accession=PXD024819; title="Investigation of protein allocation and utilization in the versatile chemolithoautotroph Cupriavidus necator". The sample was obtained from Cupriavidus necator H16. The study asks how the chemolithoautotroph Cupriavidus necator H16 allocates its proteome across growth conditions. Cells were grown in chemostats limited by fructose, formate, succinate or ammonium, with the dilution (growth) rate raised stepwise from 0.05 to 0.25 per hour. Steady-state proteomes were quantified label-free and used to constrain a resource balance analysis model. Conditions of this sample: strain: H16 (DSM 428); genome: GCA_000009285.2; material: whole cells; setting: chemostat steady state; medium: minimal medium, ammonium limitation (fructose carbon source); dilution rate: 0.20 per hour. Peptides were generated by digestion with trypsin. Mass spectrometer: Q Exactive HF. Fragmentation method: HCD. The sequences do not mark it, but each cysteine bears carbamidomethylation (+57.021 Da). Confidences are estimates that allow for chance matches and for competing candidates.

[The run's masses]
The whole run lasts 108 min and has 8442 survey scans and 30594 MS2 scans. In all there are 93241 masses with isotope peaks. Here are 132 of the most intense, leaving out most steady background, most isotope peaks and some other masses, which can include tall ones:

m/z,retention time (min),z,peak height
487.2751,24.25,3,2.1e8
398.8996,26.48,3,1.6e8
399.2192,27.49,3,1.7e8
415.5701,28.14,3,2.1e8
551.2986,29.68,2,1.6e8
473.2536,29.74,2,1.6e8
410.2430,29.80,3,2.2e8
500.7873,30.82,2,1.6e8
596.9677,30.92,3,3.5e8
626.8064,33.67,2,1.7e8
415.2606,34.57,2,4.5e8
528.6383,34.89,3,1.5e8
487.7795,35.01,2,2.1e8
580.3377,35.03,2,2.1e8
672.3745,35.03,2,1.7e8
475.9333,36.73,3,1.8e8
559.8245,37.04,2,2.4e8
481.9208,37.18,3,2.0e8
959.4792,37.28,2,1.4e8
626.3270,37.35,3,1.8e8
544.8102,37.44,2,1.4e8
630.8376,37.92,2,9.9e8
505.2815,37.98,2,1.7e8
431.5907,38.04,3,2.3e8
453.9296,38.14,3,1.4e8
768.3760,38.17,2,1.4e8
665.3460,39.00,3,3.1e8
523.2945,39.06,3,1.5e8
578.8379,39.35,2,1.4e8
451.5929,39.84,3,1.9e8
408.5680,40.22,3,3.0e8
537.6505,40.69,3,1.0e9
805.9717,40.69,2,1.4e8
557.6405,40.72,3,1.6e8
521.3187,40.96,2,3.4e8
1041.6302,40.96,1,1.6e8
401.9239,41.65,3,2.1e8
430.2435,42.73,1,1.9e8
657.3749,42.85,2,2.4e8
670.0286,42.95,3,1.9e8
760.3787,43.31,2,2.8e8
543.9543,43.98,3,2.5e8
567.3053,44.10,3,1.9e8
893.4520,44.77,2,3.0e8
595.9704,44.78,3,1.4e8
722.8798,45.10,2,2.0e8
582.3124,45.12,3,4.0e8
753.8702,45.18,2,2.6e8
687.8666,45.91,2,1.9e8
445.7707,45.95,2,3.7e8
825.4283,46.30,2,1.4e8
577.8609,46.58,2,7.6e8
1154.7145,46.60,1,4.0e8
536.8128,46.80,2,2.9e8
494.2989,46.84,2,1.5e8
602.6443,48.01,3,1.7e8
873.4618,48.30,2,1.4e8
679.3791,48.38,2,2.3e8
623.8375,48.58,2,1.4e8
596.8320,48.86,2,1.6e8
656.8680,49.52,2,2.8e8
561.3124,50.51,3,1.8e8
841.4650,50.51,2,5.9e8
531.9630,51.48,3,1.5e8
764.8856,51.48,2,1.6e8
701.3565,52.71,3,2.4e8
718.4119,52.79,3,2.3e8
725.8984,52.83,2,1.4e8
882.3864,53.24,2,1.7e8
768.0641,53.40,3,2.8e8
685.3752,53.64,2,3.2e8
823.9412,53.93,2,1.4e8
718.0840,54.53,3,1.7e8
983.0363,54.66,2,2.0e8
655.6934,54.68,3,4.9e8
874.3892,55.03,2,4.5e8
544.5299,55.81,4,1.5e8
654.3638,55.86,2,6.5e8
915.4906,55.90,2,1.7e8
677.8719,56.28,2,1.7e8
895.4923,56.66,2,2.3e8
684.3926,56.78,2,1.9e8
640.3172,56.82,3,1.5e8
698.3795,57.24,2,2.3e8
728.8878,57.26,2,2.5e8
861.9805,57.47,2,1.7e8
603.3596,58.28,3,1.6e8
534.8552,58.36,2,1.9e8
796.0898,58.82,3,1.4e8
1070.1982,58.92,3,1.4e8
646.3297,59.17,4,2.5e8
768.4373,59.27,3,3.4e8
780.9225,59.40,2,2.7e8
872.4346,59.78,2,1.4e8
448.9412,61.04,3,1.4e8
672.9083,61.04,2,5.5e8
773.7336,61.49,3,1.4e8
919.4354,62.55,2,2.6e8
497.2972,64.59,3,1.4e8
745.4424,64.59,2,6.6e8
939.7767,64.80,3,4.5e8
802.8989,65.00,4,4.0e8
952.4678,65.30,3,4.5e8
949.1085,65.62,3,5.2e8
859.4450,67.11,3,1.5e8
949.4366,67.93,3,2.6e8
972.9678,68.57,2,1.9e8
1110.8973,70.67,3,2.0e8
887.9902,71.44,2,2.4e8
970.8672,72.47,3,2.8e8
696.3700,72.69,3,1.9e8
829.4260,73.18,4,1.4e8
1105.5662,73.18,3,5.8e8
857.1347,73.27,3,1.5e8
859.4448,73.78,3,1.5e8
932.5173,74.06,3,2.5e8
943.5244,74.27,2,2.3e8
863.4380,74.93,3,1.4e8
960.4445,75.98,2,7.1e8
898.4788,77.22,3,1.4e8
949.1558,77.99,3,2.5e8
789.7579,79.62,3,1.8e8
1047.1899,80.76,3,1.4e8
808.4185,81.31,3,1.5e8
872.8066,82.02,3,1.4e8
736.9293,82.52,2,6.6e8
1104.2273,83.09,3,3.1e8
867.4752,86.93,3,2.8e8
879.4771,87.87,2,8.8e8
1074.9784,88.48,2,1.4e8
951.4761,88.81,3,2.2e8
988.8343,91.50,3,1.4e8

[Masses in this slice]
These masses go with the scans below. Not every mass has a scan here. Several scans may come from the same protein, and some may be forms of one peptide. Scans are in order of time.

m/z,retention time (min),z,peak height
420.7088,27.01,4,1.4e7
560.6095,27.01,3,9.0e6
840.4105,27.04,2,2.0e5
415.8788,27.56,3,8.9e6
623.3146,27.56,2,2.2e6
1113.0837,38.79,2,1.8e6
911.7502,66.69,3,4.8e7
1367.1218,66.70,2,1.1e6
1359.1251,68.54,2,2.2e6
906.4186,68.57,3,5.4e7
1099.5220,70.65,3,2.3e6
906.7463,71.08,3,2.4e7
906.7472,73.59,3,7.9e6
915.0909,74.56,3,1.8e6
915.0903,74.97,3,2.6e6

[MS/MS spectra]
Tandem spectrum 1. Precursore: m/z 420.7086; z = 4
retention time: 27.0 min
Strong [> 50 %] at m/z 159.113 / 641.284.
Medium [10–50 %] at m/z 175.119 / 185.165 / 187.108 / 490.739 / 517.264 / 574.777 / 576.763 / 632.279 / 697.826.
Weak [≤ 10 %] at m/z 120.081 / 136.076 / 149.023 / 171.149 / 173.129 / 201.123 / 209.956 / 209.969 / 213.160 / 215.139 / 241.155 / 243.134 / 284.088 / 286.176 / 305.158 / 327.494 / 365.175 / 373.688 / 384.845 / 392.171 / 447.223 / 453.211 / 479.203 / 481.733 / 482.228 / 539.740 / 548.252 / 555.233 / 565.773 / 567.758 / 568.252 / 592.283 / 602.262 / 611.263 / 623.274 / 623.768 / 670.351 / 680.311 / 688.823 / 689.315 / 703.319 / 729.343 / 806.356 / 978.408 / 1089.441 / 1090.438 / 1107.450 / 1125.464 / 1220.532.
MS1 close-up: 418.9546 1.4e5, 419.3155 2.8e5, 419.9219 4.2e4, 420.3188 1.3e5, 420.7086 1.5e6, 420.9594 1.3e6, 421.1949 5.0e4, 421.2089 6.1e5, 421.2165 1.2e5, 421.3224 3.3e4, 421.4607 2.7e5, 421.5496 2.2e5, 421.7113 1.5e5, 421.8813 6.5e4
Peak annotations:
- y1, 175.119
- y3, 453.211
- y4++, 305.158
- y5++, 373.688
- y6++, 447.223
- y7++, 490.739
- y7+++, 327.494
- y8++, 548.252
- y9++, 576.763
- y9+++, 384.845
- y10++, 641.284
- y11++, 697.826
- b2, 187.108
- b3, 286.176
- y4-NH3, 592.283
- y5-NH3, 729.343
- y5-NH3++, 365.175
- y7-H2O++, 481.733
- y7-NH3++, 482.228
- y8-NH3++, 539.740
- y9-H2O++, 567.758
- y9-NH3++, 568.252
- y10-H2O++, 632.279
- y11-H2O++, 688.823
- y11-NH3++, 689.315
- a2, 159.113
- int. VI-CO, 185.165
- int. VI, 213.160
- int. IE-CO, 215.139
- int. IE, 243.134
- imm(F), 120.081
- imm(Y), 136.076
Top candidate: SVVIEGDSFHRYDR 0.99

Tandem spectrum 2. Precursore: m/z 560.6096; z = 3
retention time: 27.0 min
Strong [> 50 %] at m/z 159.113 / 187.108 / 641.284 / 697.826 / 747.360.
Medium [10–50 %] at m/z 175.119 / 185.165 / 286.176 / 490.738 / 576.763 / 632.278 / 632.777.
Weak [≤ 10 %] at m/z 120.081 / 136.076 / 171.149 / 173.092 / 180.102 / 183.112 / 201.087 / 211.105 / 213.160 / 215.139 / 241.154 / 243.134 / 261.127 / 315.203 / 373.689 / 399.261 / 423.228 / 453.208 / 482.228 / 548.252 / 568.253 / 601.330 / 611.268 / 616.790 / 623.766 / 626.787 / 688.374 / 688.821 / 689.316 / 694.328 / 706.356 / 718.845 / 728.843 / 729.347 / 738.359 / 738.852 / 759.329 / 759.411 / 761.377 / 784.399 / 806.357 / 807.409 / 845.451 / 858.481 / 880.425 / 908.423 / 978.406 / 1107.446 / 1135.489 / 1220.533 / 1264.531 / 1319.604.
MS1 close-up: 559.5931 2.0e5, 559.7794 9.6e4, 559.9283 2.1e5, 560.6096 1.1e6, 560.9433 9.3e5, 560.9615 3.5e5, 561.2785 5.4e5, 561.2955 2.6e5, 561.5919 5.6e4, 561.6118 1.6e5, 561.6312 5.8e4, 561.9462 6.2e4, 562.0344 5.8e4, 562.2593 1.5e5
Same neutral mass as scan 1, in a different charge state and at about the same time. The peaks in common include scan 1's y1, y3, y5++, y7++, y8++, y9++, y10++ and y11++.
Peak annotations:
- y1, 175.119
- y3, 453.208
- y5++, 373.689
- y7++, 490.738
- y8++, 548.252
- y9++, 576.763
- y10++, 641.284
- y11++, 697.826
- y12++, 747.360
- b2, 187.108
- b3, 286.176
- b4, 399.261
- y5-NH3, 729.347
- y7-NH3++, 482.228
- y9-NH3, 1135.489
- y9-NH3++, 568.253
- y10-NH3, 1264.531
- y10-H2O++, 632.278
- y10-NH3++, 632.777
- y11-H2O++, 688.821
- y11-NH3++, 689.316
- y12-H2O++, 738.359
- y12-NH3++, 738.852
- a2, 159.113
- int. VI-CO, 185.165
- int. VI, 213.160
- int. IE-CO, 215.139
- int. IE, 243.134
- imm(F), 120.081
- imm(Y), 136.076
Top candidate: SVVIEGDSFHRYDR 0.99

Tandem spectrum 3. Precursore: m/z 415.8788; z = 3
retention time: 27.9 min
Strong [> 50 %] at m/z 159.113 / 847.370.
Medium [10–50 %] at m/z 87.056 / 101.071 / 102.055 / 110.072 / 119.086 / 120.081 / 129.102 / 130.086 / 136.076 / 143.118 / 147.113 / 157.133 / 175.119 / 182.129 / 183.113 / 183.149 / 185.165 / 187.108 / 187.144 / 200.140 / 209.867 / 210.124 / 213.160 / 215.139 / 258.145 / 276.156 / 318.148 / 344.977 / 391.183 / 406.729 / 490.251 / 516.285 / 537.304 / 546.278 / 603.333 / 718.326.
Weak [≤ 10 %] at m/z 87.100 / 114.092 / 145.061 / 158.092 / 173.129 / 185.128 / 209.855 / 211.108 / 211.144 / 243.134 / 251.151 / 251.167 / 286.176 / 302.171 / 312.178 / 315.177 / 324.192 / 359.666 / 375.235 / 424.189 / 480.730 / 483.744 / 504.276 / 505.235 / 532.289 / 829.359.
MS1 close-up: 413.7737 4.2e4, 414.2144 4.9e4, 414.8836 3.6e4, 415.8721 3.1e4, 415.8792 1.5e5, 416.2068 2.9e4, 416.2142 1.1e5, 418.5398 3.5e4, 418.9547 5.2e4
Against scan 1, this peptide measures about 434.19 Da lighter. The peaks in common include that scan's b2, b3 and y1. Moved by the same mass, divided by the ion's charge: that scan's y9++ to 359.666 (y6++ here), y10++ to 424.189 (y7++ here), y11++ to 480.730 (y8++ here).
Peak annotations:
- y1, 175.119
- y2, 312.178
- y4, 546.278
- y6, 718.326
- y6++, 359.666
- y7, 847.370
- y7++, 424.189
- y8++, 480.730
- b2, 187.108
- b3, 286.176
- y1-NH3, 158.092
- y7-H2O, 829.359
- a2, 159.113
- imm(E), 102.055
- imm(H), 110.072
- imm(F), 120.081
Top candidate: SVVIEGDSFHR 0.99

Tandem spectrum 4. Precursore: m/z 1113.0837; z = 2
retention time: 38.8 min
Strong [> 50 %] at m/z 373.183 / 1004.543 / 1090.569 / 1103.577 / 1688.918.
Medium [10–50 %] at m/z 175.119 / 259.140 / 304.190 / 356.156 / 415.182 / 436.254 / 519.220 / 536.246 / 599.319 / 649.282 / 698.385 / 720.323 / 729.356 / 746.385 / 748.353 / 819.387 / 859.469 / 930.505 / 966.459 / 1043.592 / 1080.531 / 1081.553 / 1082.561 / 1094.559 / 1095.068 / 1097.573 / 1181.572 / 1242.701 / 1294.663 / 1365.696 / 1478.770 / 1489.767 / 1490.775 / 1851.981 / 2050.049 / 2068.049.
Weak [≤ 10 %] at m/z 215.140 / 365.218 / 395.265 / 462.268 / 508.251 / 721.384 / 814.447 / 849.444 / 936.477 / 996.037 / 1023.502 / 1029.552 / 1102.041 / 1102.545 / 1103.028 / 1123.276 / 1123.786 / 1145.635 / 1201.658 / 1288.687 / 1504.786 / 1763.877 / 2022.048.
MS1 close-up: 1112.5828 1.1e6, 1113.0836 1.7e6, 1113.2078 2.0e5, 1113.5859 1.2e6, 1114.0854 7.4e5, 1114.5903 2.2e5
Peak annotations:
- y1, 175.119
- y4, 462.268
- y7, 721.384
- y9, 849.444
- y10, 936.477
- y11, 1023.502
- y12, 1080.531
- y13, 1181.572
- y14, 1294.663
- y15, 1365.696
- y16, 1478.770
- y18, 1688.918
- y19, 1851.981
- y20++, 1004.543
- b3, 373.183
- b4, 536.246
- b6, 746.385
- b7, 859.469
- b8, 930.505
- b9, 1043.592
- b11, 1201.658
- b12, 1288.687
- b21, 2050.049
- y2-NH3, 259.140
- y20-NH3++, 996.037
- b3-NH3, 356.156
- b4-NH3, 519.220
- b6-NH3, 729.356
- a4, 508.251
- a21, 2022.048
- precursor-H2O++, 1103.577
- int. IT, 215.140
- int. PIIA, 395.265
Top candidate: SERYPIIAITGSSGAGTTSVTR with an M+1 precursor 0.99

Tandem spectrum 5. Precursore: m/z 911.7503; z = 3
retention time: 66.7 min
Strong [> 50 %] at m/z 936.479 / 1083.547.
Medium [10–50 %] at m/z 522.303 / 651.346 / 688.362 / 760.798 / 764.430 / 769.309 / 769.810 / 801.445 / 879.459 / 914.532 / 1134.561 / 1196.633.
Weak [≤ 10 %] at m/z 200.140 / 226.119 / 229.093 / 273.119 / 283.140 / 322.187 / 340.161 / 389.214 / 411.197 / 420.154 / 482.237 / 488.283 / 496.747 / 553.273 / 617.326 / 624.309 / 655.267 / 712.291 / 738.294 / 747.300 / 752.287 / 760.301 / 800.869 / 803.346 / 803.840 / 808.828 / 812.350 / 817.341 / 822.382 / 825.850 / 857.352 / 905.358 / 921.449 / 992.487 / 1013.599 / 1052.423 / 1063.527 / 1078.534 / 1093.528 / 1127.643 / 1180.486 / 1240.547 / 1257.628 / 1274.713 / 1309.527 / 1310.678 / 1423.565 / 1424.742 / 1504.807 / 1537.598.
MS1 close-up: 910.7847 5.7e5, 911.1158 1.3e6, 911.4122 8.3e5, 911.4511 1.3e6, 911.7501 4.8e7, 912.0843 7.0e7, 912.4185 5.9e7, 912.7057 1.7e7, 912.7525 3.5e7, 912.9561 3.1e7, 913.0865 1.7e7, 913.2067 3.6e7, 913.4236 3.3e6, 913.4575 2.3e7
Peak annotations:
- y2, 322.187
- y4, 522.303
- y5, 651.346
- y6, 764.430
- y7, 879.459
- y8, 936.479
- y9, 1083.547
- y10, 1196.633
- y11, 1310.678
- b3, 273.119
- b4, 420.154
- b8, 905.358
- b9, 1052.423
- b11, 1180.486
- b12, 1309.527
- b12++, 655.267
- b13, 1423.565
- b13++, 712.291
- b14++, 769.309
- b15++, 825.850
- b14-H2O++, 760.301
- b14-NH3++, 760.798
- b15-NH3++, 817.341
- int. NN, 229.093
- b14++ iso1, 769.810
Top candidate: TGNM(ox)NFSHFGAENNLFGDLESLFR 0.99
Probably mixed in: FGVSAAAM(ox)AVAAAPGAGGAAAAEEQTEFNVILAEVGANK/4 at m/z 912.71, with y4 389.214, y5 488.283, y6 617.326, y7 688.362, y8 801.445, b9 822.382, y9 914.532, b10 921.449, b11 992.487, y10 1013.599, b12 1063.527, y11 1127.643, b13 1134.561, y12 1274.713, y14 1504.807

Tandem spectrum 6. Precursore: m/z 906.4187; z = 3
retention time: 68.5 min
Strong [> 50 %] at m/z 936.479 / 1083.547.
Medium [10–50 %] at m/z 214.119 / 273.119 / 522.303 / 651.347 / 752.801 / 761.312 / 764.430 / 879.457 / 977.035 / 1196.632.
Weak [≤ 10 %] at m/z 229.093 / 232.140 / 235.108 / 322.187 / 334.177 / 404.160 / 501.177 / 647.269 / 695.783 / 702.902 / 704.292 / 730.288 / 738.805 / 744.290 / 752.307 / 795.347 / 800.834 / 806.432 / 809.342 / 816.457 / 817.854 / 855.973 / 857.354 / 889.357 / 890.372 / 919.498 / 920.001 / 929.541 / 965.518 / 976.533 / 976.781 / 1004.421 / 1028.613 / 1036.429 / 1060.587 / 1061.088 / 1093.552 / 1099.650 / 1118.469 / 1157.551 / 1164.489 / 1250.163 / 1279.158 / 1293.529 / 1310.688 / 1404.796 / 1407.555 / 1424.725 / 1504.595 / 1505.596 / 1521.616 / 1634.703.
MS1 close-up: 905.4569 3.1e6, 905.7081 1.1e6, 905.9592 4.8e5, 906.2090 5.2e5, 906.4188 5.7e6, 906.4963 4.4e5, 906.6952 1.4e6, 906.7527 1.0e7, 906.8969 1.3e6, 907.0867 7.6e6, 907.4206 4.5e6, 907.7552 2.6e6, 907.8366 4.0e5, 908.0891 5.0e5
Relative to scan 5, this peptide measures about 15.99 Da lighter. The peaks in common include scan 5's y2, y4, y5, y6, y7, y8, y9 and y10. Shifted by that mass: that scan's b4 to 404.160, b8 to 889.357, b9 to 1036.429, b11 to 1164.489, b12 to 1293.529.
Peak annotations:
- y2, 322.187
- y4, 522.303
- y5, 651.347
- y6, 764.430
- y7, 879.457
- y8, 936.479
- y9, 1083.547
- y10, 1196.632
- y12, 1424.725
- y20++, 1157.551
- b3, 273.119
- b4, 404.160
- b7, 752.307
- b8, 889.357
- b9, 1036.429
- b11, 1164.489
- b12, 1293.529
- b12++, 647.269
- b13++, 704.292
- b14, 1521.616
- b14++, 761.312
- b15, 1634.703
- b15++, 817.854
- b5-NH3, 501.177
- b13-NH3++, 695.783
- b14-NH3, 1504.595
- b14-NH3++, 752.801
- b15-NH3++, 809.342
- int. NN, 229.093
- int. FS, 235.108
- b14-NH3 iso1, 1505.596
Top candidate: TGNMNFSHFGAENNLFGDLESLFR 0.99

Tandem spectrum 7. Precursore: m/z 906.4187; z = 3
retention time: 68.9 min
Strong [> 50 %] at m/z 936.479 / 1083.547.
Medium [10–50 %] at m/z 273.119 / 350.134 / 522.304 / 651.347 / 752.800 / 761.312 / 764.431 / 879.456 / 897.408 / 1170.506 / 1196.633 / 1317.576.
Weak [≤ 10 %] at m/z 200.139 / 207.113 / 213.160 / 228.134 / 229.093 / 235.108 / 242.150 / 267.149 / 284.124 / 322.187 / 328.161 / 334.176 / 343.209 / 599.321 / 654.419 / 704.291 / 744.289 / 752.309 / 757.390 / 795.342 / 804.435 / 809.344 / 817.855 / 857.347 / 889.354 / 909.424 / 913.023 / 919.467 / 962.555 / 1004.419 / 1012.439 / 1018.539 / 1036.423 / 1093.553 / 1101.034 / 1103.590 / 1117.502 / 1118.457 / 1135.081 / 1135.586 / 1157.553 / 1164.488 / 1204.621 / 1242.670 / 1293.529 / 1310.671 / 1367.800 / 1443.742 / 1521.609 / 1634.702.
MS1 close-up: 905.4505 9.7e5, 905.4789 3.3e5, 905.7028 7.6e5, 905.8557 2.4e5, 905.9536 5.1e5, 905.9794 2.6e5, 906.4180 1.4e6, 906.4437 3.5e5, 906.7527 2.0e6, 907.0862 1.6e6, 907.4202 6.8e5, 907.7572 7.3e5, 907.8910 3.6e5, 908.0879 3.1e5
Same precursor as scan 6 and at about the same time. Shared peaks include scan 6's y4, y5, y6, y7, y8, y9, y10 and y20++.
Peak annotations:
- y2, 322.187
- y4, 522.304
- y5, 651.347
- y6, 764.431
- y7, 879.456
- y8, 936.479
- y9, 1083.547
- y10, 1196.633
- y11, 1310.671
- y20++, 1157.553
- b3, 273.119
- b7, 752.309
- b8, 889.354
- b9, 1036.423
- b11, 1164.488
- b12, 1293.529
- b13++, 704.291
- b14, 1521.609
- b14++, 761.312
- b15, 1634.702
- b15++, 817.855
- b14-NH3++, 752.800
- b15-NH3++, 809.344
- int. NL-CO, 200.139
- int. FS-CO, 207.113
- int. NL, 228.134
- int. NN, 229.093
- int. FS, 235.108
Top candidate: TGNMNFSHFGAENNLFGDLESLFR 0.99

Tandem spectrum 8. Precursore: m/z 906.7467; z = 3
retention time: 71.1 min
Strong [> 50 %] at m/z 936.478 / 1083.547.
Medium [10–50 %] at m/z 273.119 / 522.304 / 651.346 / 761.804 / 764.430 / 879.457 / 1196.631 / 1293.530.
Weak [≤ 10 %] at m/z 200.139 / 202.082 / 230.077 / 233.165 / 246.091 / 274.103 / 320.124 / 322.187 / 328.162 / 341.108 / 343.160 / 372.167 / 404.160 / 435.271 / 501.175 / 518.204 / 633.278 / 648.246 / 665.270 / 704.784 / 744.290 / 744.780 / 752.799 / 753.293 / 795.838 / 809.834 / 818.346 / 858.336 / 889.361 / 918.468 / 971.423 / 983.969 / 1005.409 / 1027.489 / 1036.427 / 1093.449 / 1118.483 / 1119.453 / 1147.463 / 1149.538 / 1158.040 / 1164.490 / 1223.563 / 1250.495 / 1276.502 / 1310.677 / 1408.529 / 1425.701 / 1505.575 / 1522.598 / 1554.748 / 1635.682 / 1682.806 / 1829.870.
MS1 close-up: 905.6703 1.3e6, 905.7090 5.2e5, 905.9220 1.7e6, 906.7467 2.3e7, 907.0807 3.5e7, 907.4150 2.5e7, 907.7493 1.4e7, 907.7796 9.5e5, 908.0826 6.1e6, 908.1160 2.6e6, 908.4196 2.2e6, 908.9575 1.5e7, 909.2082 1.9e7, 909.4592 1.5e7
Compared with scan 6, this peptide measures about 0.98 Da heavier. Recurring here: that scan's y2, y4, y5, y6, y7, y8, y9 and y10. Shifted by that mass, divided by the ion's charge: that scan's b13++ to 704.784, b14 to 1522.598, b14++ to 761.804, b15 to 1635.682, b15++ to 818.346.
Peak annotations:
- y2, 322.187
- y3, 435.271
- y4, 522.304
- y5, 651.346
- y6, 764.430
- y7, 879.457
- y8, 936.478
- y9, 1083.547
- y10, 1196.631
- y11, 1310.677
- y12, 1425.701
- y13, 1554.748
- y15, 1682.806
- y16, 1829.870
- y17++, 983.969
- y18++, 1027.489
- y20++, 1158.040
- y21++, 1223.563
- b3, 273.119
- b4, 404.160
- b5, 518.204
- b6, 665.270
- b8, 889.361
- b9, 1036.427
- b10, 1093.449
- b11, 1164.490
- b12, 1293.530
- b13++, 704.784
- b14, 1522.598
- b14++, 761.804
- b15, 1635.682
- b15++, 818.346
- y8-H2O, 918.468
- b5-NH3, 501.175
- b6-NH3, 648.246
- b11-NH3, 1147.463
- b12-NH3, 1276.502
- b14-NH3, 1505.575
- b14-H2O++, 752.799
- b14-NH3++, 753.293
- b15-NH3++, 809.834
- int. N(deam)N-CO, 202.082
- int. N(deam)N, 230.077
- int. NM, 246.091
- int. FGD, 320.124
- int. N(deam)NL, 343.160
- int. FSH, 372.167
Top candidate: TGNMNFSHFGAEN(deam)NLFGDLESLFR 0.95

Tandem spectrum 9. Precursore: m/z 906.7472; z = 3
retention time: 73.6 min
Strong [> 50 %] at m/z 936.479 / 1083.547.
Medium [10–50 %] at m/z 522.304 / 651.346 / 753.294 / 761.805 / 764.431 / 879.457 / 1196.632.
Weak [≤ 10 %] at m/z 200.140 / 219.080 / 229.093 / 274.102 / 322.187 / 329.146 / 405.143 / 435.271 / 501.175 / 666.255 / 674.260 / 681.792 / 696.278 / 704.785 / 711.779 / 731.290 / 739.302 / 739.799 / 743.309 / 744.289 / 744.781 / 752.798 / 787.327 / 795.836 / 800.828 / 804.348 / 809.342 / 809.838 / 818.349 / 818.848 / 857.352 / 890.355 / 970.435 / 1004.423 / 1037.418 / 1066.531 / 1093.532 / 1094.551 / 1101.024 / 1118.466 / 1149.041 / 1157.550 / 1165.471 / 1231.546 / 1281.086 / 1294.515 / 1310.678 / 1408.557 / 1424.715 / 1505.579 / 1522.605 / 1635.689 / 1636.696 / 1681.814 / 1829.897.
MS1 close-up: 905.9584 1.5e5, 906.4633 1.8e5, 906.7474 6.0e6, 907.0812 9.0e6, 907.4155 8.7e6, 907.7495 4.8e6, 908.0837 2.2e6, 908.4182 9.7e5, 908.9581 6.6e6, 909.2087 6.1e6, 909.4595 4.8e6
Same precursor as scan 8, but 2 min later. A modification may sit on another residue here, which would move the fragments between the two sites. Recurring here: scan 8's y4, y5, y6, y7, y8, y9, y10 and y11.
Peak annotations:
- y2, 322.187
- y3, 435.271
- y4, 522.304
- y5, 651.346
- y6, 764.431
- y7, 879.457
- y8, 936.479
- y9, 1083.547
- y10, 1196.632
- y11, 1310.678
- y12, 1424.715
- y15, 1681.814
- y20++, 1157.550
- b3, 274.102
- b4, 405.143
- b6, 666.255
- b7, 753.294
- b8, 890.355
- b9, 1037.418
- b11, 1165.471
- b12, 1294.515
- b13, 1408.557
- b13++, 704.785
- b14, 1522.605
- b14++, 761.805
- b15, 1635.689
- b15++, 818.349
- y9-NH3, 1066.531
- y20-NH3++, 1149.041
- b5-H2O, 501.175
- b14-NH3, 1505.579
- b14-H2O++, 752.798
- b15-H2O++, 809.342
- b15-NH3++, 809.838
- int. NN, 229.093
- b15++ iso1, 818.848
- b15 iso1, 1636.696
Top candidate: TGN(deam)MNFSHFGAENNLFGDLESLFR 0.95

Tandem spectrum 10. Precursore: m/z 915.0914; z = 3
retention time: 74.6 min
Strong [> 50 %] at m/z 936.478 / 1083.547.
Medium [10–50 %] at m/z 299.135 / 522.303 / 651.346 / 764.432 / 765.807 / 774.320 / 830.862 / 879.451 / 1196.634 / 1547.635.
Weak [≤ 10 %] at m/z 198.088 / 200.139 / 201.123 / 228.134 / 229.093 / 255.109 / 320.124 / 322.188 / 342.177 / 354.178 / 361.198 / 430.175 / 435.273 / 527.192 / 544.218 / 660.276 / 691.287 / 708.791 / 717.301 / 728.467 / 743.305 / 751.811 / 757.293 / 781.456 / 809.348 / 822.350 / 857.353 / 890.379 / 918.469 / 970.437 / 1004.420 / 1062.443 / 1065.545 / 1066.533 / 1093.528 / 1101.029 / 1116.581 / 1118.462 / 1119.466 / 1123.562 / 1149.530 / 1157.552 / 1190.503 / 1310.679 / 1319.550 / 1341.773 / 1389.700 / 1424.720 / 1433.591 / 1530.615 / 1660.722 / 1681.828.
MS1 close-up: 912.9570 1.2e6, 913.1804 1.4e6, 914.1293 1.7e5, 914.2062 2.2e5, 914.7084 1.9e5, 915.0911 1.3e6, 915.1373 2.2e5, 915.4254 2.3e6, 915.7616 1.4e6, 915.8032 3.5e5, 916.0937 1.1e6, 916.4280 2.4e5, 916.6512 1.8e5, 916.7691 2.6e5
Relative to scan 6, this peptide measures about 26.02 Da heavier. The peaks in common include scan 6's y5, y6, y7, y8, y9, y10, y12 and y20++. Moved by the same mass: scan 6's b3 to 299.135, b4 to 430.175, b9 to 1062.443, b11 to 1190.503, b12 to 1319.550.
Peak annotations:
- y2, 322.188
- y3, 435.273
- y4, 522.303
- y5, 651.346
- y6, 764.432
- y7, 879.451
- y8, 936.478
- y9, 1083.547
- y10, 1196.634
- y11, 1310.679
- y12, 1424.720
- y15, 1681.828
- y20++, 1157.552
- b3, 299.135
- b4, 430.175
- b5, 544.218
- b6, 691.287
- b9, 1062.443
- b10, 1119.466
- b11, 1190.503
- b12, 1319.550
- b12++, 660.276
- b13, 1433.591
- b13++, 717.301
- b14, 1547.635
- b14++, 774.320
- b15, 1660.722
- b15++, 830.862
- y8-H2O, 918.469
- y9-H2O, 1065.545
- b5-NH3, 527.192
- b13-NH3++, 708.791
- b14-NH3, 1530.615
- b14-NH3++, 765.807
- b15-NH3++, 822.350
- int. NL-CO, 200.139
- int. SL, 201.123
- int. NL, 228.134
- int. NN, 229.093
- int. FGD, 320.124
- int. NNL, 342.177
Top candidate: (+26)-TGNMNFSHFGAENNLFGDLESLFR 0.75

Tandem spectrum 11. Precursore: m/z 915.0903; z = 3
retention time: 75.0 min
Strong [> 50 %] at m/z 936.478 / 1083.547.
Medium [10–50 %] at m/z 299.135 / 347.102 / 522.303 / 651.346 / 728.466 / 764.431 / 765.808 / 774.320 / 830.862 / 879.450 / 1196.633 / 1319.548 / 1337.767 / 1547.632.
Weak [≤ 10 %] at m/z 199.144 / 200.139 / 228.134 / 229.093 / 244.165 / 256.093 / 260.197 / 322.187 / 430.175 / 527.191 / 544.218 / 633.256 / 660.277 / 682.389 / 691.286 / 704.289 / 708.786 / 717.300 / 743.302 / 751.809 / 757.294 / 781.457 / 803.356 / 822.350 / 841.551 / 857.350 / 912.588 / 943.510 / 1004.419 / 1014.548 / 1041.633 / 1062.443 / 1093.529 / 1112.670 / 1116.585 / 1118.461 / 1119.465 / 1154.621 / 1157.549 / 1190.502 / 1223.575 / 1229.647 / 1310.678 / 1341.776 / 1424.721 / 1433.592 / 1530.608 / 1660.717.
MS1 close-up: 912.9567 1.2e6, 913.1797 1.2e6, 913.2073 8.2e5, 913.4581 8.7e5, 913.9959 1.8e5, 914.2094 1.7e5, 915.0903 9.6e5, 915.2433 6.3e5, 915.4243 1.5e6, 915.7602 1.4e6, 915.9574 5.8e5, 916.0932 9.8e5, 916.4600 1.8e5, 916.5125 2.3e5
Compared with scan 6, the neutral mass is about 26.01 Da heavier. Recurring here: that scan's y5, y6, y7, y8, y9, y10, y12 and y20++. Shifted by that mass: that scan's b3 to 299.135, b4 to 430.175, b9 to 1062.443, b11 to 1190.502, b12 to 1319.548.
Peak annotations:
- y2, 322.187
- y4, 522.303
- y5, 651.346
- y6, 764.431
- y7, 879.450
- y8, 936.478
- y9, 1083.547
- y10, 1196.633
- y11, 1310.678
- y12, 1424.721
- y20++, 1157.549
- b3, 299.135
- b4, 430.175
- b5, 544.218
- b6, 691.286
- b9, 1062.443
- b10, 1119.465
- b11, 1190.502
- b12, 1319.548
- b12++, 660.277
- b13, 1433.592
- b13++, 717.300
- b14, 1547.632
- b14++, 774.320
- b15, 1660.717
- b15++, 830.862
- b5-NH3, 527.191
- b13-NH3++, 708.786
- b14-NH3, 1530.608
- b14-NH3++, 765.808
- b15-NH3++, 822.350
- int. NL-CO, 200.139
- int. NL, 228.134
- int. NN, 229.093
Top candidate: (+26)-TGNMNFSHFGAENNLFGDLESLFR 0.70

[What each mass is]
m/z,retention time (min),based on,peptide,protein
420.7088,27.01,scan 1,SVVIEGDSFHRYDR,cfxP
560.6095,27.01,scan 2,SVVIEGDSFHRYDR,cfxP
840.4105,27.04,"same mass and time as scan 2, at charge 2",SVVIEGDSFHRYDR,cfxP
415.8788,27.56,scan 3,SVVIEGDSFHR,cfxP
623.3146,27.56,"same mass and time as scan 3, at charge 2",SVVIEGDSFHR,cfxP
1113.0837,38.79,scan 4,SERYPIIAITGSSGAGTTSVTR with an M+1 precursor,cfxP
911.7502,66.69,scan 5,TGNM(ox)NFSHFGAENNLFGDLESLFR,cfxP
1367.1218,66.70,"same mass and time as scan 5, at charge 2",TGNM(ox)NFSHFGAENNLFGDLESLFR,cfxP
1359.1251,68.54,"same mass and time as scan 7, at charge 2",TGNMNFSHFGAENNLFGDLESLFR,cfxP
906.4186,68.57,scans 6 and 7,TGNMNFSHFGAENNLFGDLESLFR,cfxP
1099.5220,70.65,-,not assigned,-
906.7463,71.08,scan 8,TGNMNFSHFGAEN(deam)NLFGDLESLFR,cfxP
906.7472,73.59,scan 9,TGN(deam)MNFSHFGAENNLFGDLESLFR,cfxP
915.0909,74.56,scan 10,(+26)-TGNMNFSHFGAENNLFGDLESLFR (uncertain),"cfxP, if the peptide is right"
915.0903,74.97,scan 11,(+26)-TGNMNFSHFGAENNLFGDLESLFR (uncertain),"cfxP, if the peptide is right"

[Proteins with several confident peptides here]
- Scans 1, 2, 3, 4, 5, 6, 7, 8 and 9: 4 peptides of Phosphoribulokinase, plasmid (cfxP, P19924). These scans cover residues 2-23, 36-49 and 62-85 of its 292 residues. Scans 10 and 11 may belong here too.